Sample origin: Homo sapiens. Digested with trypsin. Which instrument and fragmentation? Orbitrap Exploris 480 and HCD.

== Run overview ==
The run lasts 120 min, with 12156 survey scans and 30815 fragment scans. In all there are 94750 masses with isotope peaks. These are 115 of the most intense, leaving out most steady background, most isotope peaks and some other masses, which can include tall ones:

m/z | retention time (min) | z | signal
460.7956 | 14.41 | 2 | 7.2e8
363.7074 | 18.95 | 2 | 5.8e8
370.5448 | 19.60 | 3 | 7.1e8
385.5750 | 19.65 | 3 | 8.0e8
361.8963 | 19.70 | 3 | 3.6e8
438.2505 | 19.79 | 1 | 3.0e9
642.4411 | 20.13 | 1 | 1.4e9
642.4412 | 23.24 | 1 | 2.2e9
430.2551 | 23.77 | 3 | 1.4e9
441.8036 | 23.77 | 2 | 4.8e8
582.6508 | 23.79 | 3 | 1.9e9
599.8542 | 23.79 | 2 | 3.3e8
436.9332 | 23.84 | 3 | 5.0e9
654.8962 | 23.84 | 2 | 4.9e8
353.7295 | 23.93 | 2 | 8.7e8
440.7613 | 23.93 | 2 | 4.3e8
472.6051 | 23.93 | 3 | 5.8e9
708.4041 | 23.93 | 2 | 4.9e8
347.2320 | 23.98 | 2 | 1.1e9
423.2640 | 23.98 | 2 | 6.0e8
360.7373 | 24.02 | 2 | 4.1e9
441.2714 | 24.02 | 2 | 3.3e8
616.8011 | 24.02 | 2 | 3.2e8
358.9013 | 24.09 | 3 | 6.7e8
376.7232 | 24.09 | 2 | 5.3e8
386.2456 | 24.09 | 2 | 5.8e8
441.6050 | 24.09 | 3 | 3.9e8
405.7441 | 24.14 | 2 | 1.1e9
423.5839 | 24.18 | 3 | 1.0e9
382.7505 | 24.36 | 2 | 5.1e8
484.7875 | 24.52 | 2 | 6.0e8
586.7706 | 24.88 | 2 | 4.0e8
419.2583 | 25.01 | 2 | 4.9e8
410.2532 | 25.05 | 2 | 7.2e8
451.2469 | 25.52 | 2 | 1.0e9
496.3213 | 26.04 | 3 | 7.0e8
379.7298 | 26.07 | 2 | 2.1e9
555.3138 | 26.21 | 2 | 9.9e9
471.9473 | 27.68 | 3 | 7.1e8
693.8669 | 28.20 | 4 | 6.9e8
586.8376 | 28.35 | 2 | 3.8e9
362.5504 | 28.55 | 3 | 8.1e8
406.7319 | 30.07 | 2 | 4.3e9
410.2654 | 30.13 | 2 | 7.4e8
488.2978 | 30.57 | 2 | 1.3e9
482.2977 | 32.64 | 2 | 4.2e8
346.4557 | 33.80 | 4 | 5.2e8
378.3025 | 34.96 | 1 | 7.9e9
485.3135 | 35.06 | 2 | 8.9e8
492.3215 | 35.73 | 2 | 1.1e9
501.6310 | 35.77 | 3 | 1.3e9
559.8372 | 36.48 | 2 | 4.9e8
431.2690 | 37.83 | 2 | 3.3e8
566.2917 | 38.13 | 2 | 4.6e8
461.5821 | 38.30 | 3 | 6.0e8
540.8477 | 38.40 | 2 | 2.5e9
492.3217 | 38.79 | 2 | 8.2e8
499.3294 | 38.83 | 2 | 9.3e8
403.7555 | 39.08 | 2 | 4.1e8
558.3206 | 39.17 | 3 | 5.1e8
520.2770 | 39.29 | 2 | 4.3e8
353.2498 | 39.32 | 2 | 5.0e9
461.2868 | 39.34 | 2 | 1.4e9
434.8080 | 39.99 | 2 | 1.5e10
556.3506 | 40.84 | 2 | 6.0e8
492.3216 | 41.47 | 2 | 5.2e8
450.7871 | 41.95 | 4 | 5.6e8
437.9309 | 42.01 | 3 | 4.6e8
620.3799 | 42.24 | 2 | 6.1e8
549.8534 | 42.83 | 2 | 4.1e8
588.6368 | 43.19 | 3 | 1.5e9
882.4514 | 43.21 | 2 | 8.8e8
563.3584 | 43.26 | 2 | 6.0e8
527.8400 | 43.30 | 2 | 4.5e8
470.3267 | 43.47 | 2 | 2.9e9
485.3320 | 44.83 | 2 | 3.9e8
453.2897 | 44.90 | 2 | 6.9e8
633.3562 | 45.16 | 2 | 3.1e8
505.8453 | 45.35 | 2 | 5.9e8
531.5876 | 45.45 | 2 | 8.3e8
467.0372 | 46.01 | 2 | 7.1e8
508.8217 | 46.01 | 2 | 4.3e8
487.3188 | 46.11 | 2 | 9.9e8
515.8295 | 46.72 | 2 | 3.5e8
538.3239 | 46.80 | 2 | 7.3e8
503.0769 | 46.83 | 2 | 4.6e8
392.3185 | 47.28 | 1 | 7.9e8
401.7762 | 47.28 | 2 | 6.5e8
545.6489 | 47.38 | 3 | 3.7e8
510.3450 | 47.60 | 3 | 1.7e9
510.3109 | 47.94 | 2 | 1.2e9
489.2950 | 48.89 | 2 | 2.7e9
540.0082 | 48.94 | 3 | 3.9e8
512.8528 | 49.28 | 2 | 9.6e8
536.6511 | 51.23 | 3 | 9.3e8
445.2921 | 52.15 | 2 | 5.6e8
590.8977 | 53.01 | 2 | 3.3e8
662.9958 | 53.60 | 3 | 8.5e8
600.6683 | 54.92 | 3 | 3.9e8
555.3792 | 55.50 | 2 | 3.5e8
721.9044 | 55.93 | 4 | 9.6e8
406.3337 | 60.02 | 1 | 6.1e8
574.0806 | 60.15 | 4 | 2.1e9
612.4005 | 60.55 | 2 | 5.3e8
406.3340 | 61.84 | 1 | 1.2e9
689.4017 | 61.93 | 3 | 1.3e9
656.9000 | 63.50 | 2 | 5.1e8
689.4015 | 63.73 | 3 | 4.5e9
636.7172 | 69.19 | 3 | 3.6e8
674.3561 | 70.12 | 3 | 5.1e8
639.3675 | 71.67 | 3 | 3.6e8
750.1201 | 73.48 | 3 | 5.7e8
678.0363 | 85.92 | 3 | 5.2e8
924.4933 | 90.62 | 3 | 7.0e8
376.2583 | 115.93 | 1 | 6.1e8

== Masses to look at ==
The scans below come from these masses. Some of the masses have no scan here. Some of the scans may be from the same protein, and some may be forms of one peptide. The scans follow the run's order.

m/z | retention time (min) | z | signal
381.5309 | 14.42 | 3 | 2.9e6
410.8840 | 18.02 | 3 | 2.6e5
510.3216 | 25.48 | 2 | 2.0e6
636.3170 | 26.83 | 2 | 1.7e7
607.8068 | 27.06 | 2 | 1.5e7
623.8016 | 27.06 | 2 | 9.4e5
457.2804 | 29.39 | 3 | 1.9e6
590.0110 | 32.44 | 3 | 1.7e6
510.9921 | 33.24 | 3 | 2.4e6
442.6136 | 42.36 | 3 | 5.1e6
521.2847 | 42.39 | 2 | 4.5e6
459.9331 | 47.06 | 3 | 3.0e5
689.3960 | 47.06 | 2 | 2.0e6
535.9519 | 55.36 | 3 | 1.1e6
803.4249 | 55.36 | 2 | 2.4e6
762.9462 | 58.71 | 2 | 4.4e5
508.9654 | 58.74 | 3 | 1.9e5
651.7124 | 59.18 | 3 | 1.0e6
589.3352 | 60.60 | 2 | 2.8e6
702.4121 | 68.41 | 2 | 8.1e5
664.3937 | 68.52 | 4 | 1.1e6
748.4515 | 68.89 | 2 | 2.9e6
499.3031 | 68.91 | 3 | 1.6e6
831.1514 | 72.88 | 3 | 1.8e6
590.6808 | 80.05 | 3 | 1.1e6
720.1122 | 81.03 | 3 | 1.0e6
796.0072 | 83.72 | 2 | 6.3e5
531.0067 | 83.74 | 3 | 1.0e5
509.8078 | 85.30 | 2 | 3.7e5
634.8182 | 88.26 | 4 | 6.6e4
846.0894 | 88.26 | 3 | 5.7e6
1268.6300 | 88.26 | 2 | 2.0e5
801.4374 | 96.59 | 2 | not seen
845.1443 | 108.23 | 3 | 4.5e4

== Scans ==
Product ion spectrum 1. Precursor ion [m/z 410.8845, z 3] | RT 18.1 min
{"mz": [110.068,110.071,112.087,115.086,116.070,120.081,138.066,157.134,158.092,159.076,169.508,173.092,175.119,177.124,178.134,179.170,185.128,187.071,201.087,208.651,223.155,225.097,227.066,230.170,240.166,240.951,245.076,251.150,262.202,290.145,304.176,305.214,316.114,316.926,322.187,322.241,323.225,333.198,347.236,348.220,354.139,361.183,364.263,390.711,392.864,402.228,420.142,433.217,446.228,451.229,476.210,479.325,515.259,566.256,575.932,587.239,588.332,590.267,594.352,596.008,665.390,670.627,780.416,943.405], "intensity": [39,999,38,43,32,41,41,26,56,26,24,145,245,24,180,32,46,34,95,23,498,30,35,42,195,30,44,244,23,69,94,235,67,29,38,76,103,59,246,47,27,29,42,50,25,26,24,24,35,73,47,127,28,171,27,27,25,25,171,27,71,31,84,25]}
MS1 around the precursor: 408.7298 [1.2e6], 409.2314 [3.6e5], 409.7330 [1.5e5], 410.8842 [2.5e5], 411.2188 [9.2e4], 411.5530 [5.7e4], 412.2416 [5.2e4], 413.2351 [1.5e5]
Best hit: unidentified

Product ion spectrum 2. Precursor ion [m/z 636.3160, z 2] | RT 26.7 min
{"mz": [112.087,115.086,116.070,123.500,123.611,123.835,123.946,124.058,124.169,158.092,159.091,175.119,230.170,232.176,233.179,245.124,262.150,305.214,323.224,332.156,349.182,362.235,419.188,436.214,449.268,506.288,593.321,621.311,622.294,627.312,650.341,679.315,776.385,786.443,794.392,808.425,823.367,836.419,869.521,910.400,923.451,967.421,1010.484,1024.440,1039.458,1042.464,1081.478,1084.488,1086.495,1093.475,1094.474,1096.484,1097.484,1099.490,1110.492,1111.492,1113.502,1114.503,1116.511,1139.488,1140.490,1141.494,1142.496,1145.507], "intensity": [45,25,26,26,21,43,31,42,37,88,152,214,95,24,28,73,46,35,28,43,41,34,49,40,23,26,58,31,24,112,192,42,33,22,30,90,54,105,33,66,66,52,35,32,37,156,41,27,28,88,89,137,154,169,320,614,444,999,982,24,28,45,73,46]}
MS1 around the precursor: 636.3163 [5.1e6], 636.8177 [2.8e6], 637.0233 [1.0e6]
Best hit: (tmtpro)-GSGSGWSSSR, 0.99
From: Hornerin (HRNR, Q86YZ3), a common contaminant
Assigned peaks: 112.087: imm. R-NH3, 158.092: y1-NH3, 159.091: imm. W, 175.119: y1, 245.124: y2-NH3, 262.150: y2, 305.214: whole tag, 332.156: y3-NH3, 349.182: y3, 362.235: b1, 419.188: y4-NH3, 436.214: y4, 449.268: b2, 506.288: b3, 593.321: b4, 622.294: y5, 627.312: p-H2O^2+, 650.341: b5, 679.315: y6, 808.425: a6, 823.367: y8, 836.419: b6, 910.400: y9, 923.451: b7, 1010.484: b8

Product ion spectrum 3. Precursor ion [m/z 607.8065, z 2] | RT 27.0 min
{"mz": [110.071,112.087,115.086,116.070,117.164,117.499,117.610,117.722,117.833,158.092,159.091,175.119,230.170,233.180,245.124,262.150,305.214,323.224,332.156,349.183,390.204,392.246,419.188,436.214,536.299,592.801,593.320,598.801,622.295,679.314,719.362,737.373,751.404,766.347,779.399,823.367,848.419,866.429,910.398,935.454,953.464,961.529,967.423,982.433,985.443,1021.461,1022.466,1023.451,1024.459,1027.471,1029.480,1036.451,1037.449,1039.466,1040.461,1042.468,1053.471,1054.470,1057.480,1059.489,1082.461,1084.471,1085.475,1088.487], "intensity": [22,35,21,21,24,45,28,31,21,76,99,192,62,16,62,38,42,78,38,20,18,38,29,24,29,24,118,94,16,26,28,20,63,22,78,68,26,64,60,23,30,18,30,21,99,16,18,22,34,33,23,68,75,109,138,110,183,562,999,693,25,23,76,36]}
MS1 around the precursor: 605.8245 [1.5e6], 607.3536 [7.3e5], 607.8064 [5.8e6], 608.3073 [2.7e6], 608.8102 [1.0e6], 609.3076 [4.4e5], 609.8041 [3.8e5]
Compared with scan 2, this peptide measures about 57.02 Da lighter. Shared peaks include that scan's y1, y2, y3, y4, y5, y6 and y8. Moved by the same mass: that scan's b2 to 392.246 (b1 here), b4 to 536.299 (b3 here), b5 to 593.320 (b4 here), b6 to 779.399 (b5 here), b7 to 866.429 (b6 here).
Best hit: (tmtpro)-SGSGWSSSR, 0.99
From: Hornerin (HRNR, Q86YZ3), a common contaminant
Assigned peaks: 112.087: imm. R-NH3, 158.092: y1-NH3, 159.091: imm. W, 175.119: y1, 245.124: y2-NH3, 262.150: y2, 305.214: whole tag, 332.156: y3-NH3, 349.183: y3, 392.246: b1, 419.188: y4-NH3, 436.214: y4, 536.299: b3, 593.320: b4, 598.801: p-H2O^2+, 622.295: y5, 679.314: y6, 751.404: a5, 766.347: y7, 779.399: b5, 823.367: y8, 848.419: b6-H2O, 866.429: b6, 935.454: b7-H2O, 953.464: b7

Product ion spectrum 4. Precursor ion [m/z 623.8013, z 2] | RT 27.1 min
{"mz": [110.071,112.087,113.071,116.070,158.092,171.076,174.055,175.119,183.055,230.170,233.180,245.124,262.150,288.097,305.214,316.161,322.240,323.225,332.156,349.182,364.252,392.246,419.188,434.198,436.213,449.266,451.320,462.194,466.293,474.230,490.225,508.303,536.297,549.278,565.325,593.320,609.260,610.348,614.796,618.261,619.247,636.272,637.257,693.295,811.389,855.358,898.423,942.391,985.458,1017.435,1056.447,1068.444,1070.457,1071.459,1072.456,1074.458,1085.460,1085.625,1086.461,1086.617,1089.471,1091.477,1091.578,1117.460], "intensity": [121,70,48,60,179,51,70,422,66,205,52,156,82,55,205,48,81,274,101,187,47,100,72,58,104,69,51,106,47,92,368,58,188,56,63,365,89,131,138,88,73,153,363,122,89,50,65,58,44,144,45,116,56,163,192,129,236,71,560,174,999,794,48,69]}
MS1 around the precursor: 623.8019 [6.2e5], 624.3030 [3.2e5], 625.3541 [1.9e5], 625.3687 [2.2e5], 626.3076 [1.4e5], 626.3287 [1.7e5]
Relative to scan 3, the neutral mass is about 31.99 Da heavier. Recurring here: that scan's b1, b3, b4, y1, y2, y3 and y4. Moved by the same mass: that scan's b5 to 811.389, b6 to 898.423, b7 to 985.458, y8 to 855.358.
Best hit: (tmtpro)-SGSGW(diox)SSSR, 0.90
From: Hornerin (HRNR, Q86YZ3), a common contaminant
Assigned peaks: 112.087: imm. R-NH3, 158.092: y1-NH3, 175.119: y1, 245.124: y2-NH3, 262.150: y2, 305.214: whole tag, 332.156: y3-NH3, 349.182: y3, 364.252: a1, 392.246: b1, 419.188: y4-NH3, 436.213: y4, 449.266: b2, 508.303: a3, 536.297: b3, 565.325: a4, 593.320: b4, 614.796: p-H2O^2+, 636.272: y5-H2O, 637.257: y5-NH3, 693.295: y6-H2O, 811.389: b5, 855.358: y8, 898.423: b6, 985.458: b7

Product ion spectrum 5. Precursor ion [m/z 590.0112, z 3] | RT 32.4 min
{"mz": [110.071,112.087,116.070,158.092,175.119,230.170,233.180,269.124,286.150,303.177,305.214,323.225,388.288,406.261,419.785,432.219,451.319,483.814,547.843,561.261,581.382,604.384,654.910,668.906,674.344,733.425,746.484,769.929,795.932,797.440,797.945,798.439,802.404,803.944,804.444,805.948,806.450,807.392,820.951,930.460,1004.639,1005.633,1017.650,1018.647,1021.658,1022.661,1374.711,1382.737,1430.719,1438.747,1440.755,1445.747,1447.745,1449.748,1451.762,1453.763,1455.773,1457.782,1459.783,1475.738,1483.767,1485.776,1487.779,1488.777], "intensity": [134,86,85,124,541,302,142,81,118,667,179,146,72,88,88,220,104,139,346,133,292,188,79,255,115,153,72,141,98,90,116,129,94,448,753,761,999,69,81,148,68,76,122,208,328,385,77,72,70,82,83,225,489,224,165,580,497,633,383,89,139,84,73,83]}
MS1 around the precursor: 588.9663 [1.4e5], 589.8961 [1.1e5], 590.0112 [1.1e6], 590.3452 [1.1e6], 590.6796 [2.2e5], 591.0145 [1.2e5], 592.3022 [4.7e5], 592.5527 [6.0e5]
Best hit: (tmtpro)-TK(tmtpro)QQIEEQR, 0.99
From: Flotillin-1 (FLOT1, O75955)
Assigned peaks: 112.087: imm. R-NH3, 158.092: y1-NH3, 175.119: y1, 286.150: y2-NH3, 303.177: y2, 305.214: whole tag, 406.261: b1, 419.785: b2^2+, 432.219: y3, 483.814: b3^2+, 547.843: b4^2+, 561.261: y4, 604.384: b5^2+, 668.906: b6^2+, 674.344: y5, 733.425: b7^2+, 802.404: y6, 930.460: y7

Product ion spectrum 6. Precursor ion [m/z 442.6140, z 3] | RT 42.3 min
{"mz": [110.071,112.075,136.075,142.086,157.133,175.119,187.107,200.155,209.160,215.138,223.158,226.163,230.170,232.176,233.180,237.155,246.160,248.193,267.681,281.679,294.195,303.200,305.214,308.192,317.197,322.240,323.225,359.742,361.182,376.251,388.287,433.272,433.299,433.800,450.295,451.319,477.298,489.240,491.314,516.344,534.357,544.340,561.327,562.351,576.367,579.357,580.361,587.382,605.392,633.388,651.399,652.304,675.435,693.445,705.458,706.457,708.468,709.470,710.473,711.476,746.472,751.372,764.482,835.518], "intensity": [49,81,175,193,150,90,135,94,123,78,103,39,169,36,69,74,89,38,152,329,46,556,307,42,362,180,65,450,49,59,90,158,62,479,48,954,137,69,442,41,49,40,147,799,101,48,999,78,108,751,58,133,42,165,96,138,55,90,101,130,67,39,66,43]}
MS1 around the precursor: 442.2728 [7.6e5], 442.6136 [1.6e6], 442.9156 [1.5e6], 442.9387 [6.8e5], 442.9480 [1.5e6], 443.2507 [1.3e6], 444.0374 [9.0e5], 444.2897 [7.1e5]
Best hit: (tmtpro)-VASALEK(tmtpro), 0.45; or (tmtpro)-VSAALEK(tmtpro), 0.45
From: Myc-associated zinc finger protein (MAZ, P56270) (or a close relative), if the peptide is right
Assigned peaks (best match): 226.163: y1^2+, 281.679: y2-H2O^2+, 305.214: whole tag, 451.319: y1, 534.357: a3, 544.340: b3-H2O, 562.351: b3, 580.361: y2, 605.392: a4, 633.388: b4, 675.435: y3-H2O, 693.445: y3, 746.472: b5, 764.482: y4

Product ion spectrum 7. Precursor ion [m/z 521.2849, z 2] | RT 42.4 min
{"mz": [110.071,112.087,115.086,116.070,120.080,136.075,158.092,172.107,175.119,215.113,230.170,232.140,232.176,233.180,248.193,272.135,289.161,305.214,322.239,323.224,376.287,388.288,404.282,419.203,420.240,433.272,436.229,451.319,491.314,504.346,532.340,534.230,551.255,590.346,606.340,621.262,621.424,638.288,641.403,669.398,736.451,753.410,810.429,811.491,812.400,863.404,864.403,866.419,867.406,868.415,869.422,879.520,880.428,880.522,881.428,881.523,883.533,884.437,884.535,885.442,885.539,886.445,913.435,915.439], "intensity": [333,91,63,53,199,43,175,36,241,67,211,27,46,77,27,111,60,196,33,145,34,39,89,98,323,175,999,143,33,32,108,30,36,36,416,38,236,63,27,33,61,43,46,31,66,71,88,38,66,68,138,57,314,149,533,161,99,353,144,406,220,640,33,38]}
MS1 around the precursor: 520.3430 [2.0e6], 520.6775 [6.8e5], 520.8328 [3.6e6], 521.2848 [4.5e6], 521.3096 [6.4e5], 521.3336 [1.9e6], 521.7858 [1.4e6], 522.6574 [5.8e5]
Best hit: (tmtpro)-VSDFGGR, 0.99
From: Replication protein A 70 kDa DNA-binding subunit (RPA1, P27694)
Assigned peaks: 112.087: imm. R-NH3, 120.080: imm. F, 158.092: y1-NH3, 175.119: y1, 215.113: y2-NH3, 232.140: y2, 272.135: y3-NH3, 289.161: y3, 305.214: whole tag, 376.287: a1, 404.282: b1, 419.203: y4-NH3, 436.229: y4, 491.314: b2, 534.230: y5-NH3, 551.255: y5, 606.340: b3, 621.262: y6-NH3, 638.288: y6, 753.410: b4, 810.429: b5

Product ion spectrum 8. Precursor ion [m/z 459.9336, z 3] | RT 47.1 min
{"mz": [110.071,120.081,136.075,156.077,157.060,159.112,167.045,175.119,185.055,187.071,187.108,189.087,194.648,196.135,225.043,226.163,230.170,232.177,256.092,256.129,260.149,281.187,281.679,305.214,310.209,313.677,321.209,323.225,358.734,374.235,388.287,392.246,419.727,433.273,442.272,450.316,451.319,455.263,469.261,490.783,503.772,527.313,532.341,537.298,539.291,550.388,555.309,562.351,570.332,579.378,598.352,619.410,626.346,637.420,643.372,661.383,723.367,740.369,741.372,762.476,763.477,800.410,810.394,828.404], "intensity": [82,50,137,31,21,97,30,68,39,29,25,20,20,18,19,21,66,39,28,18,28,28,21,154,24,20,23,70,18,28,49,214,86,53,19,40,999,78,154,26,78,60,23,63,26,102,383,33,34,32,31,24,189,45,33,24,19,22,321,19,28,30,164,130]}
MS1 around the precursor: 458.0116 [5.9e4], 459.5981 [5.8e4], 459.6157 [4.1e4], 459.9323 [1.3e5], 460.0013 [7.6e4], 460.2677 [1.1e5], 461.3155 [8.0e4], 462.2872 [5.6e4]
Best hit: (tmtpro)-TGYDSVK(tmtpro), 0.85
From: TBC1 domain family member 14 (TBC1D14, Q9P2M4)
Assigned peaks: 136.075: imm. Y, 159.112: SV-CO internal, 187.108: SV internal, 226.163: y1^2+, 305.214: whole tag, 310.209: y3-H2O^2+, 451.319: y1, 550.388: y2, 598.352: a3, 619.410: y3-H2O, 626.346: b3, 637.420: y3, 723.367: b4-H2O, 741.372: b4, 800.410: a5, 810.394: b5-H2O, 828.404: b5

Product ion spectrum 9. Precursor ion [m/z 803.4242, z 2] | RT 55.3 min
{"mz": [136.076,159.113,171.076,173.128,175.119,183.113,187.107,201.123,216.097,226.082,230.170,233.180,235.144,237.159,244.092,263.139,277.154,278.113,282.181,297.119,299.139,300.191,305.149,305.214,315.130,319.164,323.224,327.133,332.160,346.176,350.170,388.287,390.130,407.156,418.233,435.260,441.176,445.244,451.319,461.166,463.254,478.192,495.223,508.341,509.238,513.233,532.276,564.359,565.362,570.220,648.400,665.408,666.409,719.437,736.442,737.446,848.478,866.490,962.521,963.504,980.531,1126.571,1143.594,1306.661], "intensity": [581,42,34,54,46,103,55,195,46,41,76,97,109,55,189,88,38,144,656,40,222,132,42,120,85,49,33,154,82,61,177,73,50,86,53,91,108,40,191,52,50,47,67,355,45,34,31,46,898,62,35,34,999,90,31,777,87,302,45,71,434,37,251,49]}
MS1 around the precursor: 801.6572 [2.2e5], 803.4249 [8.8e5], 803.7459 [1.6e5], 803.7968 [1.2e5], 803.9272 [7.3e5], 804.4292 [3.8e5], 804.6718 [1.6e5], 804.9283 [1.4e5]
Best hit: ISVYYNEATGGK(tmtpro), 0.99
From: Tubulin beta chain (TUBB, P07437)
Assigned peaks: 136.076: imm. Y, 159.113: SV-CO internal, 173.128: a2, 183.113: b2-H2O, 187.107: SV internal, 201.123: b2, 216.097: TGG internal, 226.082: NE-H2O internal, 235.144: VY-CO internal, 244.092: NE internal, 263.139: VY internal, 278.113: YN internal, 282.181: b3-H2O, 297.119: NEA-H2O internal, 299.139: YY-CO internal, 300.191: b3, 305.214: whole tag, 315.130: NEA internal, 327.133: YY internal, 332.160: SVY-H2O internal, 350.170: SVY internal, 407.156: YNE internal, 435.260: a4, 441.176: YYN internal, 445.244: b4-H2O, 451.319: y1, 463.254: b4, 478.192: YNEA internal, 508.341: y2, 513.233: SVYY internal, 565.362: y3, 570.220: YYNE internal, 648.400: y4-H2O, 666.409: y4, 719.437: y5-H2O, 737.446: y5, 848.478: y6-H2O, 866.490: y6, 962.521: y7-H2O, 963.504: y7-NH3, 980.531: y7, 1126.571: y8-NH3, 1143.594: y8, 1306.661: y9

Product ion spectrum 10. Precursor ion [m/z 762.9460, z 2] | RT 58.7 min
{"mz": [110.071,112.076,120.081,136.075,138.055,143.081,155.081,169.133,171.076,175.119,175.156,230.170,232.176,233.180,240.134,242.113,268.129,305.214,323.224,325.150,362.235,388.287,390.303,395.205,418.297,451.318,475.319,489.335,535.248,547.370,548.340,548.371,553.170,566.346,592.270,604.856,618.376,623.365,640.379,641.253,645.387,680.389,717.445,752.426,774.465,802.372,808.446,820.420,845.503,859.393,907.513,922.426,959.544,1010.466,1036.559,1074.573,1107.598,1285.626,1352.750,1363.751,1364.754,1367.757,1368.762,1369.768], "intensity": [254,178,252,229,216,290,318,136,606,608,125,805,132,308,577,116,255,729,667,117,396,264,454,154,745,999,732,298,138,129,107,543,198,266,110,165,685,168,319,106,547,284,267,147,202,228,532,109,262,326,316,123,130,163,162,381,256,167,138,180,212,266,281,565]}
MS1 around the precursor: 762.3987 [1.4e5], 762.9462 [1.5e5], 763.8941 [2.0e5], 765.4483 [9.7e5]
Best hit: (tmtpro)-IAEVGAGGN(deam)K(tmtpro), 0.99
From: Transcriptional activator protein Pur-alpha (PURA, Q00577)
Assigned peaks: 305.214: whole tag, 390.303: a1, 418.297: b1, 451.318: y1, 489.335: b2, 566.346: y2, 618.376: b3, 623.365: y3, 680.389: y4, 717.445: b4, 774.465: b5, 808.446: y6, 845.503: b6, 907.513: y7, 959.544: b8, 1036.559: y8, 1074.573: b9, 1107.598: y9

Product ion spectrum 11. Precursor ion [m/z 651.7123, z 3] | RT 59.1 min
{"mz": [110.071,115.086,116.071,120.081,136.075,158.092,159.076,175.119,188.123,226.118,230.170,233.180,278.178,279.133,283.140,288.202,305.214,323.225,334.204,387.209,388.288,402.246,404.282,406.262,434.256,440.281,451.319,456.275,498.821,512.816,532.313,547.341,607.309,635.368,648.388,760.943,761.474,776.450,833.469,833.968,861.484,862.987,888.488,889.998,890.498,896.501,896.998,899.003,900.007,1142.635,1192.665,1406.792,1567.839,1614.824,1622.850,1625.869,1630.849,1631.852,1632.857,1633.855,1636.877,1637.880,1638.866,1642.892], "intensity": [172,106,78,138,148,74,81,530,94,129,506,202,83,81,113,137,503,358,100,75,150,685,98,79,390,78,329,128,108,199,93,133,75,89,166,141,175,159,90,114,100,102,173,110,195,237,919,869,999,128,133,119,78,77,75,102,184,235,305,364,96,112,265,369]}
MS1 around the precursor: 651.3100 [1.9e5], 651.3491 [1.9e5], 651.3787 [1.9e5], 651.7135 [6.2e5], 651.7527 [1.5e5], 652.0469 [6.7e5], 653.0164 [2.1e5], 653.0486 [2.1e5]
Best hit: (tmtpro)-EITLENK(tmtpro)DNIR, 0.99
From: Ubiquitin-like-conjugating enzyme ATG3 (ATG3, Q9NT62)
Assigned peaks: 158.092: y1-NH3, 175.119: y1, 288.202: y2, 305.214: whole tag, 402.246: y3, 406.262: a1, 434.256: b1, 532.313: y6^2+, 547.341: b2, 648.388: b3, 761.474: b4, 776.450: b8^2+, 833.469: b9^2+, 833.968: b9^2+ isotope, 1192.665: y7, 1406.792: y9

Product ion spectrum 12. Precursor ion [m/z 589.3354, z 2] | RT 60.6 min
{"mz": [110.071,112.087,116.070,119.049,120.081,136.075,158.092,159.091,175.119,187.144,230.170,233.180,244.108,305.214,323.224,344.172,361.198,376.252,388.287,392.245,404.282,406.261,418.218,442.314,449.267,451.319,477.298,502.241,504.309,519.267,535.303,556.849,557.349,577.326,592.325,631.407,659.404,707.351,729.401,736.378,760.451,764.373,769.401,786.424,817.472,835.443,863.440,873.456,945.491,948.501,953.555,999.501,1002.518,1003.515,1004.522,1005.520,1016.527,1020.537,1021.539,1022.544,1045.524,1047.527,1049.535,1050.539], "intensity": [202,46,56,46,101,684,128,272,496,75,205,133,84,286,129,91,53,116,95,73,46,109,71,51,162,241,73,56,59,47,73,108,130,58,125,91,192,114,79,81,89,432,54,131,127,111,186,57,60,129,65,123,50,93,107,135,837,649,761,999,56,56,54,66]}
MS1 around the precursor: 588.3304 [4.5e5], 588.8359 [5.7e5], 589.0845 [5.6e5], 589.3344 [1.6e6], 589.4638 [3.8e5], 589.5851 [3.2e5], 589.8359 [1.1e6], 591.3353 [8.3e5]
Best hit: (tmtpro)-SGPLTGWR, 0.99
From: Vesicular integral-membrane protein VIP36 (LMAN2, Q12907)
Assigned peaks: 112.087: imm. R-NH3, 158.092: y1-NH3, 159.091: imm. W, 175.119: y1, 305.214: whole tag, 344.172: y2-NH3, 361.198: y2, 392.245: b1, 418.218: y3, 449.267: b2, 502.241: y4-NH3, 519.267: y4, 631.407: a4, 659.404: b4, 729.401: y6, 760.451: b5, 769.401: y7-NH3, 786.424: y7, 817.472: b6

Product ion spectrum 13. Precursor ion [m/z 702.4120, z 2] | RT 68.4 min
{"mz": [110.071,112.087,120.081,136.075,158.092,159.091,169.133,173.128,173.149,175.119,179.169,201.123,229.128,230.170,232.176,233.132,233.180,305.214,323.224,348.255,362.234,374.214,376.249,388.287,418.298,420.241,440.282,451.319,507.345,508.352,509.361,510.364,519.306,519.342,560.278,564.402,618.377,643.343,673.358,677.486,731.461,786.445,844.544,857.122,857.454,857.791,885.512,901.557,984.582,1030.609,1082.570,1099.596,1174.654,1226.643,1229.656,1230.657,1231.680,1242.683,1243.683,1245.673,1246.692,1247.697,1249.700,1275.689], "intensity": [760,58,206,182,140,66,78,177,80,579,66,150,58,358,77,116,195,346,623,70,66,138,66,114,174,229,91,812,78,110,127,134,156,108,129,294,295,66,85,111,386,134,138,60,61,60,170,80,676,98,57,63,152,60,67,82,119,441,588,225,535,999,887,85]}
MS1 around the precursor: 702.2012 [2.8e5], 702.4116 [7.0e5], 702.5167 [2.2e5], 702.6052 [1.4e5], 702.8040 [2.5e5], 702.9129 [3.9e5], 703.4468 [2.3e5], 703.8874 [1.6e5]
Best hit: (tmtpro)-DVVLIGEQAR, 0.99
From: Guanylate cyclase soluble subunit alpha-1 (GUCY1A1, Q02108)
Assigned peaks: 112.087: imm. R-NH3, 158.092: y1-NH3, 175.119: y1, 229.128: y2-NH3, 305.214: whole tag, 374.214: y3, 420.241: b1, 519.306: b2, 560.278: y5, 618.377: b3, 673.358: y6, 731.461: b4, 786.445: y7, 844.544: b5, 885.512: y8, 984.582: y9, 1030.609: b7

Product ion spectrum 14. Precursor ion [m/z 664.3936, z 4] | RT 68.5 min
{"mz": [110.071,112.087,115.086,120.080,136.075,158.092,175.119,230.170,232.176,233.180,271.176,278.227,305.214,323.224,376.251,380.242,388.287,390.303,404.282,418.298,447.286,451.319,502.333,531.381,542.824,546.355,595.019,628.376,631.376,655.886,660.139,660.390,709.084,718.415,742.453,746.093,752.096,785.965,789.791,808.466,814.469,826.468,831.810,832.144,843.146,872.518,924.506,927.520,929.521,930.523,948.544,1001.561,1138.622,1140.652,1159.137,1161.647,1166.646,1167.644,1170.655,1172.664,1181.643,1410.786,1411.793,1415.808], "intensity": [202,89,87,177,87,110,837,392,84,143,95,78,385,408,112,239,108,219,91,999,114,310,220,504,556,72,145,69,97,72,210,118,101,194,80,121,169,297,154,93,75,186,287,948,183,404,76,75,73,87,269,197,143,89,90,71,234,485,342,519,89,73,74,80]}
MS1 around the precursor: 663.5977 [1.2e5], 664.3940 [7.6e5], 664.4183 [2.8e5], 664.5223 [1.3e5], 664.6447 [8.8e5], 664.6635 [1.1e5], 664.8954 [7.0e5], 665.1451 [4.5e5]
Best hit: (tmtpro)-AAVGRPLDK(tmtpro)HEGALETLLR, 0.99
From: Programmed cell death 6-interacting protein (PDCD6IP, Q8WUM4)
Assigned peaks: 110.071: imm. H, 112.087: imm. R-NH3, 158.092: y1-NH3, 175.119: y1, 271.176: y2-NH3, 305.214: whole tag, 376.251: b1, 380.242: b5^2+, 447.286: b2, 502.333: y4, 542.824: b8^2+, 546.355: b3, 595.019: b11^3+, 631.376: y5, 660.139: p-NH3^4+, 660.390: p-NH3^4+ isotope, 718.415: b15^3+, 742.453: b5-NH3, 752.096: b16^3+, 785.965: y11^2+, 789.791: b17^3+, 872.518: y8, 948.544: y14^2+, 1001.561: y9, 1138.622: y10

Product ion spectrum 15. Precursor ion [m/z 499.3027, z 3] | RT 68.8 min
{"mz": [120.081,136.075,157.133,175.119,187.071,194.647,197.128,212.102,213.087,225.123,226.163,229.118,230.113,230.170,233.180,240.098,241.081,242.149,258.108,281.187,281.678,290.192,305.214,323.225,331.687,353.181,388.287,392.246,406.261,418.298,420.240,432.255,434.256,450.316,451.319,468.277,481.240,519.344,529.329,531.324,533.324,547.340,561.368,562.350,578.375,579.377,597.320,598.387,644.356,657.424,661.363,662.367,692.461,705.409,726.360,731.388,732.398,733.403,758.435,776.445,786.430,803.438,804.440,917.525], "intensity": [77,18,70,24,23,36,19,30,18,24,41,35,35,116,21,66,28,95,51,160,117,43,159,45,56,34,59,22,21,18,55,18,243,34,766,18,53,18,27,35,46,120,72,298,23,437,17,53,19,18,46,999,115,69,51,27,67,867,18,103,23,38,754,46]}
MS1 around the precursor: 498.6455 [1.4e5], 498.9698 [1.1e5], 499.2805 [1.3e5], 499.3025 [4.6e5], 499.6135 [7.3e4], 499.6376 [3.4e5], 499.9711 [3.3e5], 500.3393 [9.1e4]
Best hit: (tmtpro)-EIDAALQK(tmtpro), 0.99
From: Nexilin (NEXN, Q0ZGT2)
Assigned peaks: 187.071: DA internal, 226.163: y1^2+, 229.118: ID internal, 242.149: LQ internal, 258.108: DAA internal, 281.678: y2-NH3^2+, 290.192: y2^2+, 305.214: whole tag, 406.261: a1, 434.256: b1, 451.319: y1, 519.344: a2, 529.329: b2-H2O, 547.340: b2, 561.368: y2-H2O, 562.350: y2-NH3, 579.377: y2, 644.356: b3-H2O, 662.367: b3, 692.461: y3, 705.409: a4, 733.403: b4, 776.445: a5, 786.430: b5-H2O, 804.440: b5, 917.525: b6

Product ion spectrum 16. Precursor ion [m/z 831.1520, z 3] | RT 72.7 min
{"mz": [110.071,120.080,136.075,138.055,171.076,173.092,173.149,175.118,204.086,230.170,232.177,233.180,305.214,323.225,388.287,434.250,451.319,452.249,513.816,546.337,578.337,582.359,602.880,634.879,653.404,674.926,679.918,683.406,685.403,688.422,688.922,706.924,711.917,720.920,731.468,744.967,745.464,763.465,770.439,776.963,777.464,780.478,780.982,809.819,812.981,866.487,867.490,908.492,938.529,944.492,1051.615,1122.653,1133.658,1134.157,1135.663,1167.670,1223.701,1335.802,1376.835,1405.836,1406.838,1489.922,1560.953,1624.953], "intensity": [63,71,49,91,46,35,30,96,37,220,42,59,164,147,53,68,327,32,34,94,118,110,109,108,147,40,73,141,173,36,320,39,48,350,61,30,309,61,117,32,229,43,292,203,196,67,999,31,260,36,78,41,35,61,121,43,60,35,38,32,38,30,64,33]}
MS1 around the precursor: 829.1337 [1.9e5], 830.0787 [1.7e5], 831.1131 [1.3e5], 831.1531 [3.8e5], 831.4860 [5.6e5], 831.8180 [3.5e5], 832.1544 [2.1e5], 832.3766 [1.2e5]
Best hit: (tmtpro)-M(ox)QK(tmtpro)E(me)ITALAPSTMK(tmtpro), 0.75
From: Actin, cytoplasmic 2 (ACTG1, P63261) (or a close relative), if the peptide is right
Assigned peaks: 173.092: TA internal, 305.214: whole tag, 434.250: y5^2+, 451.319: y1, 452.249: b1, 578.337: b4^2+, 582.359: y2, 634.879: b5^2+, 683.406: y3, 685.403: b6^2+, 711.917: b7-H2O^2+, 720.920: b7^2+, 770.439: y4, 777.464: b8^2+, 809.819: p-CH4SO^3+, 812.981: b9^2+, 867.490: y5, 938.529: y6, 1051.615: y7, 1122.653: y8, 1223.701: y9, 1376.835: b7-CH4SO, 1489.922: b8-CH4SO, 1560.953: b9-CH4SO, 1624.953: b9

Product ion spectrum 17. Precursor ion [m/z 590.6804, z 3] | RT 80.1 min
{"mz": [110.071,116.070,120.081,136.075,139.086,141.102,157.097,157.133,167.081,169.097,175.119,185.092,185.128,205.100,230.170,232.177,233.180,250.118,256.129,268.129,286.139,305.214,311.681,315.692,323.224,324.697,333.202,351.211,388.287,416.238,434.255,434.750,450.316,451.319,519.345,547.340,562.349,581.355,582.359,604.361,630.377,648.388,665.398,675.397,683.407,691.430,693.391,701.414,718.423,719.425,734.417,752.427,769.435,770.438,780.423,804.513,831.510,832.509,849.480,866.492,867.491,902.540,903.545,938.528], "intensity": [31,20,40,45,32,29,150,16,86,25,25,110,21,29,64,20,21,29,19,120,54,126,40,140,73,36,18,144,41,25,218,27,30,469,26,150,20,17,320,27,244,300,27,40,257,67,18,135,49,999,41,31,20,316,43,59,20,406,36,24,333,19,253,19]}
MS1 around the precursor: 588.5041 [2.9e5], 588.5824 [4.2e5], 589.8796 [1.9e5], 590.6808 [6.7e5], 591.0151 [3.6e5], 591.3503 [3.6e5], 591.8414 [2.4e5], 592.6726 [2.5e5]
Best hit: (tmtpro)-EITALAPSTMK(tmtpro), 0.99
From: Actin, cytoplasmic 2 (ACTG1, P63261) (or a close relative)
Assigned peaks: 141.102: AP-CO internal, 157.097: PS-CO internal, 157.133: AL-CO internal, 167.081: PS-H2O internal, 169.097: AP internal, 185.092: PS internal, 185.128: AL internal, 256.129: APS internal, 268.129: PST-H2O internal, 286.139: PST internal, 305.214: whole tag, 333.202: y3-H2O^2+, 434.255: b1, 451.319: y1, 519.345: a2, 547.340: b2, 582.359: y2, 630.377: b3-H2O, 648.388: b3, 665.398: y3-H2O, 683.407: y3, 691.430: a4, 701.414: b4-H2O, 719.425: b4, 752.427: y4-H2O, 770.438: y4, 804.513: a5, 832.509: b5, 849.480: y5-H2O, 867.491: y5, 903.545: b6, 938.528: y6

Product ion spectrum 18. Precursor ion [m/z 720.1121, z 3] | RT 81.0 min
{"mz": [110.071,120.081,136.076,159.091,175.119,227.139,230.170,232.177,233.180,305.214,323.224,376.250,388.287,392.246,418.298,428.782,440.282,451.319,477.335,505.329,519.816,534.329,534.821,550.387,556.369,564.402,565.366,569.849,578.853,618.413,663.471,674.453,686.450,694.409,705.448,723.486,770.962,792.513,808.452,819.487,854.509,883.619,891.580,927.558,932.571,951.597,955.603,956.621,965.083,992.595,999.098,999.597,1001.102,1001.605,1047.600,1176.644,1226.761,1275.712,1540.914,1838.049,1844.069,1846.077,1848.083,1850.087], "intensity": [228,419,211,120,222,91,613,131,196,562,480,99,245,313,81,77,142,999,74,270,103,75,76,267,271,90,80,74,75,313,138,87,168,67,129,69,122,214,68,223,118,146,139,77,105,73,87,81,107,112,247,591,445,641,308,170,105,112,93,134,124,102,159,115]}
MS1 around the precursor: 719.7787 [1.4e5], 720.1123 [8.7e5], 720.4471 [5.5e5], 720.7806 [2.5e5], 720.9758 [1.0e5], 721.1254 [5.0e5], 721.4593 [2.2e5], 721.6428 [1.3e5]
Best hit: (tmtpro)-SLLSNLDEVK(tmtpro)K(tmtpro), 0.99
From: Programmed cell death 6-interacting protein (PDCD6IP, Q8WUM4)
Assigned peaks: 305.214: whole tag, 392.246: b1, 451.319: y1, 477.335: a2, 505.329: b2, 556.369: y4^2+, 618.413: b3, 705.448: b4, 770.962: y8^2+, 819.487: b5, 854.509: b10^2+, 883.619: y2, 932.571: b6, 1047.600: b7, 1176.644: b8, 1226.761: y5, 1275.712: b9, 1540.914: y8

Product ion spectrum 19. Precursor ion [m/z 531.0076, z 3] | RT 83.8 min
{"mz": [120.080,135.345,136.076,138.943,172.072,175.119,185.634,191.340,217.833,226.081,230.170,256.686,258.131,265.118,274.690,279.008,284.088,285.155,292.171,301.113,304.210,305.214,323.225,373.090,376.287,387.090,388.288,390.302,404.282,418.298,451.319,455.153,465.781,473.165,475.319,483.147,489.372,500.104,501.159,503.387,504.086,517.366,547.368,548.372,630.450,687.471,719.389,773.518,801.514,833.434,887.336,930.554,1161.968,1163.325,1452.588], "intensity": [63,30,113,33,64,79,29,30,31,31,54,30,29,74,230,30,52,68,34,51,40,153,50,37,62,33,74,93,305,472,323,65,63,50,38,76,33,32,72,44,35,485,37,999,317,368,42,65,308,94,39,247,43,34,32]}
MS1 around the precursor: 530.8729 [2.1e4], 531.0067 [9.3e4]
Best hit: (tmtpro)-VILGNELPK(tmtpro), 0.99
From: Proteasome subunit beta type-9 (PSMB9, P28065)
Assigned peaks: 172.072: GN internal, 274.690: y2^2+, 285.155: LGN internal, 301.113: GNE internal, 305.214: whole tag, 376.287: a1, 404.282: b1, 451.319: y1, 489.372: a2, 517.366: b2, 548.372: y2, 630.450: b3, 687.471: b4, 773.518: a5, 801.514: b5, 930.554: b6

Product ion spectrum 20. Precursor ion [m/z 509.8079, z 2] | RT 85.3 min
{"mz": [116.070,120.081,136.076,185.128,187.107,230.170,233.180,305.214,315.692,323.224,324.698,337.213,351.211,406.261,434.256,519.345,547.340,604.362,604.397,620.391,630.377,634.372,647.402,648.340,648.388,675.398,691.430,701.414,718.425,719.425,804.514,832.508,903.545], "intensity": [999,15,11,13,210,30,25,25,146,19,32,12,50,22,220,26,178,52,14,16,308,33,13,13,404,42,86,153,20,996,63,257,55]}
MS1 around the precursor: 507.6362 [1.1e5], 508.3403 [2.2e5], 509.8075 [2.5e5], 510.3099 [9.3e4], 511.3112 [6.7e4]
Relative to scan 17, this peptide measures about 751.42 Da lighter. The peaks in common include that scan's b1, b2, b3, b4, b5 and b6. Moved by the same mass: scan 17's y5 to 116.070 (y1 here), y6 to 187.107 (y2 here).
Best hit: (tmtpro)-EITALAP, 0.99
From: Actin, cytoplasmic 2 (ACTG1, P63261) (or a close relative)
Assigned peaks: 116.070: y1, 185.128: AL internal, 187.107: y2, 305.214: whole tag, 406.261: a1, 434.256: b1, 519.345: a2, 547.340: b2, 620.391: a3, 630.377: b3-H2O, 648.388: b3, 691.430: a4, 701.414: b4-H2O, 719.425: b4, 804.514: a5, 832.508: b5, 903.545: b6

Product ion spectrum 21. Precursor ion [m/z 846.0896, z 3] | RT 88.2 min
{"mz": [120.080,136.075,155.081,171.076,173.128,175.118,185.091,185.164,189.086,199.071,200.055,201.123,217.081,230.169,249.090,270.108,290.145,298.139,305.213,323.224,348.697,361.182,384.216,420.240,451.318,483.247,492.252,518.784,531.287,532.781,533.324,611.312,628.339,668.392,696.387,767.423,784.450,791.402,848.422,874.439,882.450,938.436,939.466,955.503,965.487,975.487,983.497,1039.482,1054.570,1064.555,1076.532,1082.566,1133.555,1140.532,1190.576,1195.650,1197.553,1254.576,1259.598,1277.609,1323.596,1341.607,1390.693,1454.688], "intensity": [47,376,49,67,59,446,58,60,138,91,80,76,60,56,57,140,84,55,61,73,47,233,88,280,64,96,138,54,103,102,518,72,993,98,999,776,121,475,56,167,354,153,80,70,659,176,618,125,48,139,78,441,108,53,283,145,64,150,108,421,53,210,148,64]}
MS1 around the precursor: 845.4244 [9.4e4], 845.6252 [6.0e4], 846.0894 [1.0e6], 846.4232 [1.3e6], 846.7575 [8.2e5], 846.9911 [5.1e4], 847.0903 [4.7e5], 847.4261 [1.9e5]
Best hit: (tmtpro)-DLYAN(deam)TVLSGGTTM(ox)YPGIADR, 0.99
From: Actin, cytoplasmic 2 (ACTG1, P63261) (or a close relative)
Assigned peaks: 136.075: imm. Y, 155.081: PG internal, 173.128: TV-CO internal, 175.118: y1, 189.086: N(deam)T-CO internal, 199.071: N(deam)T-H2O internal, 201.123: TV internal, 217.081: N(deam)T internal, 249.090: TM(ox) internal, 290.145: y2, 305.213: whole tag, 361.182: y3, 420.240: b1, 531.287: y5, 533.324: b2, 611.312: y6-NH3, 628.339: y6, 668.392: a3, 696.387: b3, 767.423: b4, 791.402: y7, 874.439: y8-CH4SO, 882.450: b5, 938.436: y8, 955.503: a6, 965.487: b6-H2O, 975.487: y9-CH4SO, 983.497: b6, 1039.482: y9, 1054.570: a7, 1064.555: b7-H2O, 1076.532: y10-CH4SO, 1082.566: b7, 1133.555: y11-CH4SO, 1140.532: y10, 1190.576: y12-CH4SO, 1195.650: b8, 1197.553: y11, 1254.576: y12, 1277.609: y13-CH4SO, 1323.596: y13-H2O, 1341.607: y13, 1390.693: y14-CH4SO, 1454.688: y14

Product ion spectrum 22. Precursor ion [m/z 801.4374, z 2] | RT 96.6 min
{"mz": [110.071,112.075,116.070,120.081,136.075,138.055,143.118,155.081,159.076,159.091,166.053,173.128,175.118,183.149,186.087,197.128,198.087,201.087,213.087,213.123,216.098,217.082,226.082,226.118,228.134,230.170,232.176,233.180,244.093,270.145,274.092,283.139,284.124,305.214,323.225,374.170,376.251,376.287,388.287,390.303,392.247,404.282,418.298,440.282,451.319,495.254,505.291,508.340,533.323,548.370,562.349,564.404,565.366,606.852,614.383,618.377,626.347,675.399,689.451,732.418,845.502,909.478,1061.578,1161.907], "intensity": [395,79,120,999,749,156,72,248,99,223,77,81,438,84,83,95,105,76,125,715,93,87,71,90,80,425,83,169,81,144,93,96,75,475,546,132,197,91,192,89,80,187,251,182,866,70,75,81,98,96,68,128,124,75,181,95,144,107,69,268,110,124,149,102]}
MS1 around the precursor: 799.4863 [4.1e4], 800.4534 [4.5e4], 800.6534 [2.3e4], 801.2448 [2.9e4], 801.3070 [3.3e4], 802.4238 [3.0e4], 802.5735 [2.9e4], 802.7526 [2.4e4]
Best hit: (tmtpro)-AELGGISELASGPP, 0.99
From: Isoform 5 of Solute carrier family 41 member 3 (SLC41A3, Q96GZ6-5) (or a close relative)
Assigned peaks: 116.070: y1, 213.123: y2, 270.145: y3, 305.214: whole tag, 376.251: b1, 505.291: b2, 618.377: b3, 675.399: b4, 732.418: b5, 845.502: b6, 1061.578: b8

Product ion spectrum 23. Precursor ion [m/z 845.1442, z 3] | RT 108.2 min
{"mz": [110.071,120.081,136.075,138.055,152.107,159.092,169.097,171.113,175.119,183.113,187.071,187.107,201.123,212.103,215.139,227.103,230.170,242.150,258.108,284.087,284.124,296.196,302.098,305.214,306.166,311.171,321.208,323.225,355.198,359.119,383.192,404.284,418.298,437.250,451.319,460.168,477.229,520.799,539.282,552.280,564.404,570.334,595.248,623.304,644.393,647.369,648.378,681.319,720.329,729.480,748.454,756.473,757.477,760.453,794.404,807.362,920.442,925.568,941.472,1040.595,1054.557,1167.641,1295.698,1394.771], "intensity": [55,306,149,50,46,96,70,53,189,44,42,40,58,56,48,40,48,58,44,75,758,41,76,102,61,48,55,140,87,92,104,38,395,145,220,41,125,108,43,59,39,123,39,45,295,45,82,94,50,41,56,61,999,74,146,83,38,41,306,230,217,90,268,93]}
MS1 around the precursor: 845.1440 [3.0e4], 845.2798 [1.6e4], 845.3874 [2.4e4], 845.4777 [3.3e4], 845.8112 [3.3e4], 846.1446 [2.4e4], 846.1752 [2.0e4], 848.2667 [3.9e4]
Best hit: (tmtpro)-IPEIPADVVGALLFLEDYVR, 0.99
From: WASH complex subunit 5 (WASHC5, Q12768)
Assigned peaks: 120.081: imm. F, 136.075: imm. Y, 169.097: PA internal, 175.119: y1, 187.071: AD internal, 227.103: PE internal, 242.150: GAL internal, 284.124: PAD internal, 305.214: whole tag, 383.192: PADV internal, 418.298: b1, 437.250: y3, 539.282: PADVVG internal, 552.280: y4, 623.304: PEIPAD internal, 644.393: b3, 681.319: y5, 729.480: a4, 757.477: b4, 794.404: y6, 925.568: b6, 941.472: y7, 1040.595: b7, 1054.557: y8, 1167.641: y9, 1295.698: y11, 1394.771: y12

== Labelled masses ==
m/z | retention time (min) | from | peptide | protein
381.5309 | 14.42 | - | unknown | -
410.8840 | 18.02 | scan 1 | unknown | -
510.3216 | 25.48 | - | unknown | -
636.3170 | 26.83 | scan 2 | (tmtpro)-GSGSGWSSSR | HRNR, a contaminant
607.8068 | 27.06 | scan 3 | (tmtpro)-SGSGWSSSR | HRNR, a contaminant
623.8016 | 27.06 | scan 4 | (tmtpro)-SGSGW(diox)SSSR | HRNR, a contaminant
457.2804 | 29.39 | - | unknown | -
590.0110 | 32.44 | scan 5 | (tmtpro)-TK(tmtpro)QQIEEQR | FLOT1
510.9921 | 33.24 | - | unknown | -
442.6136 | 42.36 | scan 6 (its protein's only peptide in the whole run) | (tmtpro)-VASALEK(tmtpro) (only a guess) | MAZ (or a close relative), if the peptide is right (rests on one peptide)
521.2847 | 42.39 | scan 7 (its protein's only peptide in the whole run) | (tmtpro)-VSDFGGR | RPA1 (rests on one peptide)
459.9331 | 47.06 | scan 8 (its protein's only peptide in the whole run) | (tmtpro)-TGYDSVK(tmtpro) | TBC1D14 (rests on one peptide)
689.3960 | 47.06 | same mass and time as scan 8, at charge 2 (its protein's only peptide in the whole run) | (tmtpro)-TGYDSVK(tmtpro) | TBC1D14 (rests on one peptide)
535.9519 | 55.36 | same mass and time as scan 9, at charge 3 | ISVYYNEATGGK(tmtpro) | TUBB
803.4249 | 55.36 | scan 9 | ISVYYNEATGGK(tmtpro) | TUBB
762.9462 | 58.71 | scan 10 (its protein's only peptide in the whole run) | (tmtpro)-IAEVGAGGN(deam)K(tmtpro) | PURA (rests on one peptide)
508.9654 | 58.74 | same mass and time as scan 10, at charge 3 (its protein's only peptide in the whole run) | (tmtpro)-IAEVGAGGN(deam)K(tmtpro) | PURA (rests on one peptide)
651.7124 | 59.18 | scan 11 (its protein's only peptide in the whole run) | (tmtpro)-EITLENK(tmtpro)DNIR | ATG3 (rests on one peptide)
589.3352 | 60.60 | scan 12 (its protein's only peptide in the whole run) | (tmtpro)-SGPLTGWR | LMAN2 (rests on one peptide)
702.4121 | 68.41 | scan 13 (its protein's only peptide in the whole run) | (tmtpro)-DVVLIGEQAR | GUCY1A1 (rests on one peptide)
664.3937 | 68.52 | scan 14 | (tmtpro)-AAVGRPLDK(tmtpro)HEGALETLLR | PDCD6IP
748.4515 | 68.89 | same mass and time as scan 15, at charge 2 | (tmtpro)-EIDAALQK(tmtpro) | NEXN
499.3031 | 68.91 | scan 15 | (tmtpro)-EIDAALQK(tmtpro) | NEXN
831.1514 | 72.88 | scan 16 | (tmtpro)-M(ox)QK(tmtpro)E(me)ITALAPSTMK(tmtpro) (uncertain) | ACTG1 (or a close relative), if the peptide is right
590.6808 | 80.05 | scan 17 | (tmtpro)-EITALAPSTMK(tmtpro) | ACTG1 (or a close relative)
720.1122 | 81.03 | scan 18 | (tmtpro)-SLLSNLDEVK(tmtpro)K(tmtpro) | PDCD6IP
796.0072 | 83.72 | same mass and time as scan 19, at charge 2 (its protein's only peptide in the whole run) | (tmtpro)-VILGNELPK(tmtpro) | PSMB9 (rests on one peptide)
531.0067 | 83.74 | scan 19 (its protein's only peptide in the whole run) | (tmtpro)-VILGNELPK(tmtpro) | PSMB9 (rests on one peptide)
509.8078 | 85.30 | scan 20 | (tmtpro)-EITALAP | ACTG1 (or a close relative)
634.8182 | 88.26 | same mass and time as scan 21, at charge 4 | (tmtpro)-DLYAN(deam)TVLSGGTTM(ox)YPGIADR | ACTG1 (or a close relative)
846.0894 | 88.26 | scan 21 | (tmtpro)-DLYAN(deam)TVLSGGTTM(ox)YPGIADR | ACTG1 (or a close relative)
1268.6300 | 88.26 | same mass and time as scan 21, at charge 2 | (tmtpro)-DLYAN(deam)TVLSGGTTM(ox)YPGIADR | ACTG1 (or a close relative)
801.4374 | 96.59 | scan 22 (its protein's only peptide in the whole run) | (tmtpro)-AELGGISELASGPP | SLC41A3 (or a close relative) (rests on one peptide)
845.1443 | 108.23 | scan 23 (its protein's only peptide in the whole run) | (tmtpro)-IPEIPADVVGALLFLEDYVR | WASHC5 (rests on one peptide)

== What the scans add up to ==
- Scans 2, 3 and 4: 2 peptides of Hornerin (HRNR, Q86YZ3), a common contaminant. These scans cover residues 1029-1037 and 1498-1507 of its 2850 residues.
- Scans 14 and 18: 2 peptides of Programmed cell death 6-interacting protein (PDCD6IP, Q8WUM4). These scans cover residues 52-70 and 554-564 of its 868 residues.
- Scans 17, 20 and 21: 3 peptides of Actin, cytoplasmic 2 (ACTG1, P63261). These scans cover residues 292-312 and 316-326 of its 375 residues. Each could also come from a close relative. Scan 16 may belong here too.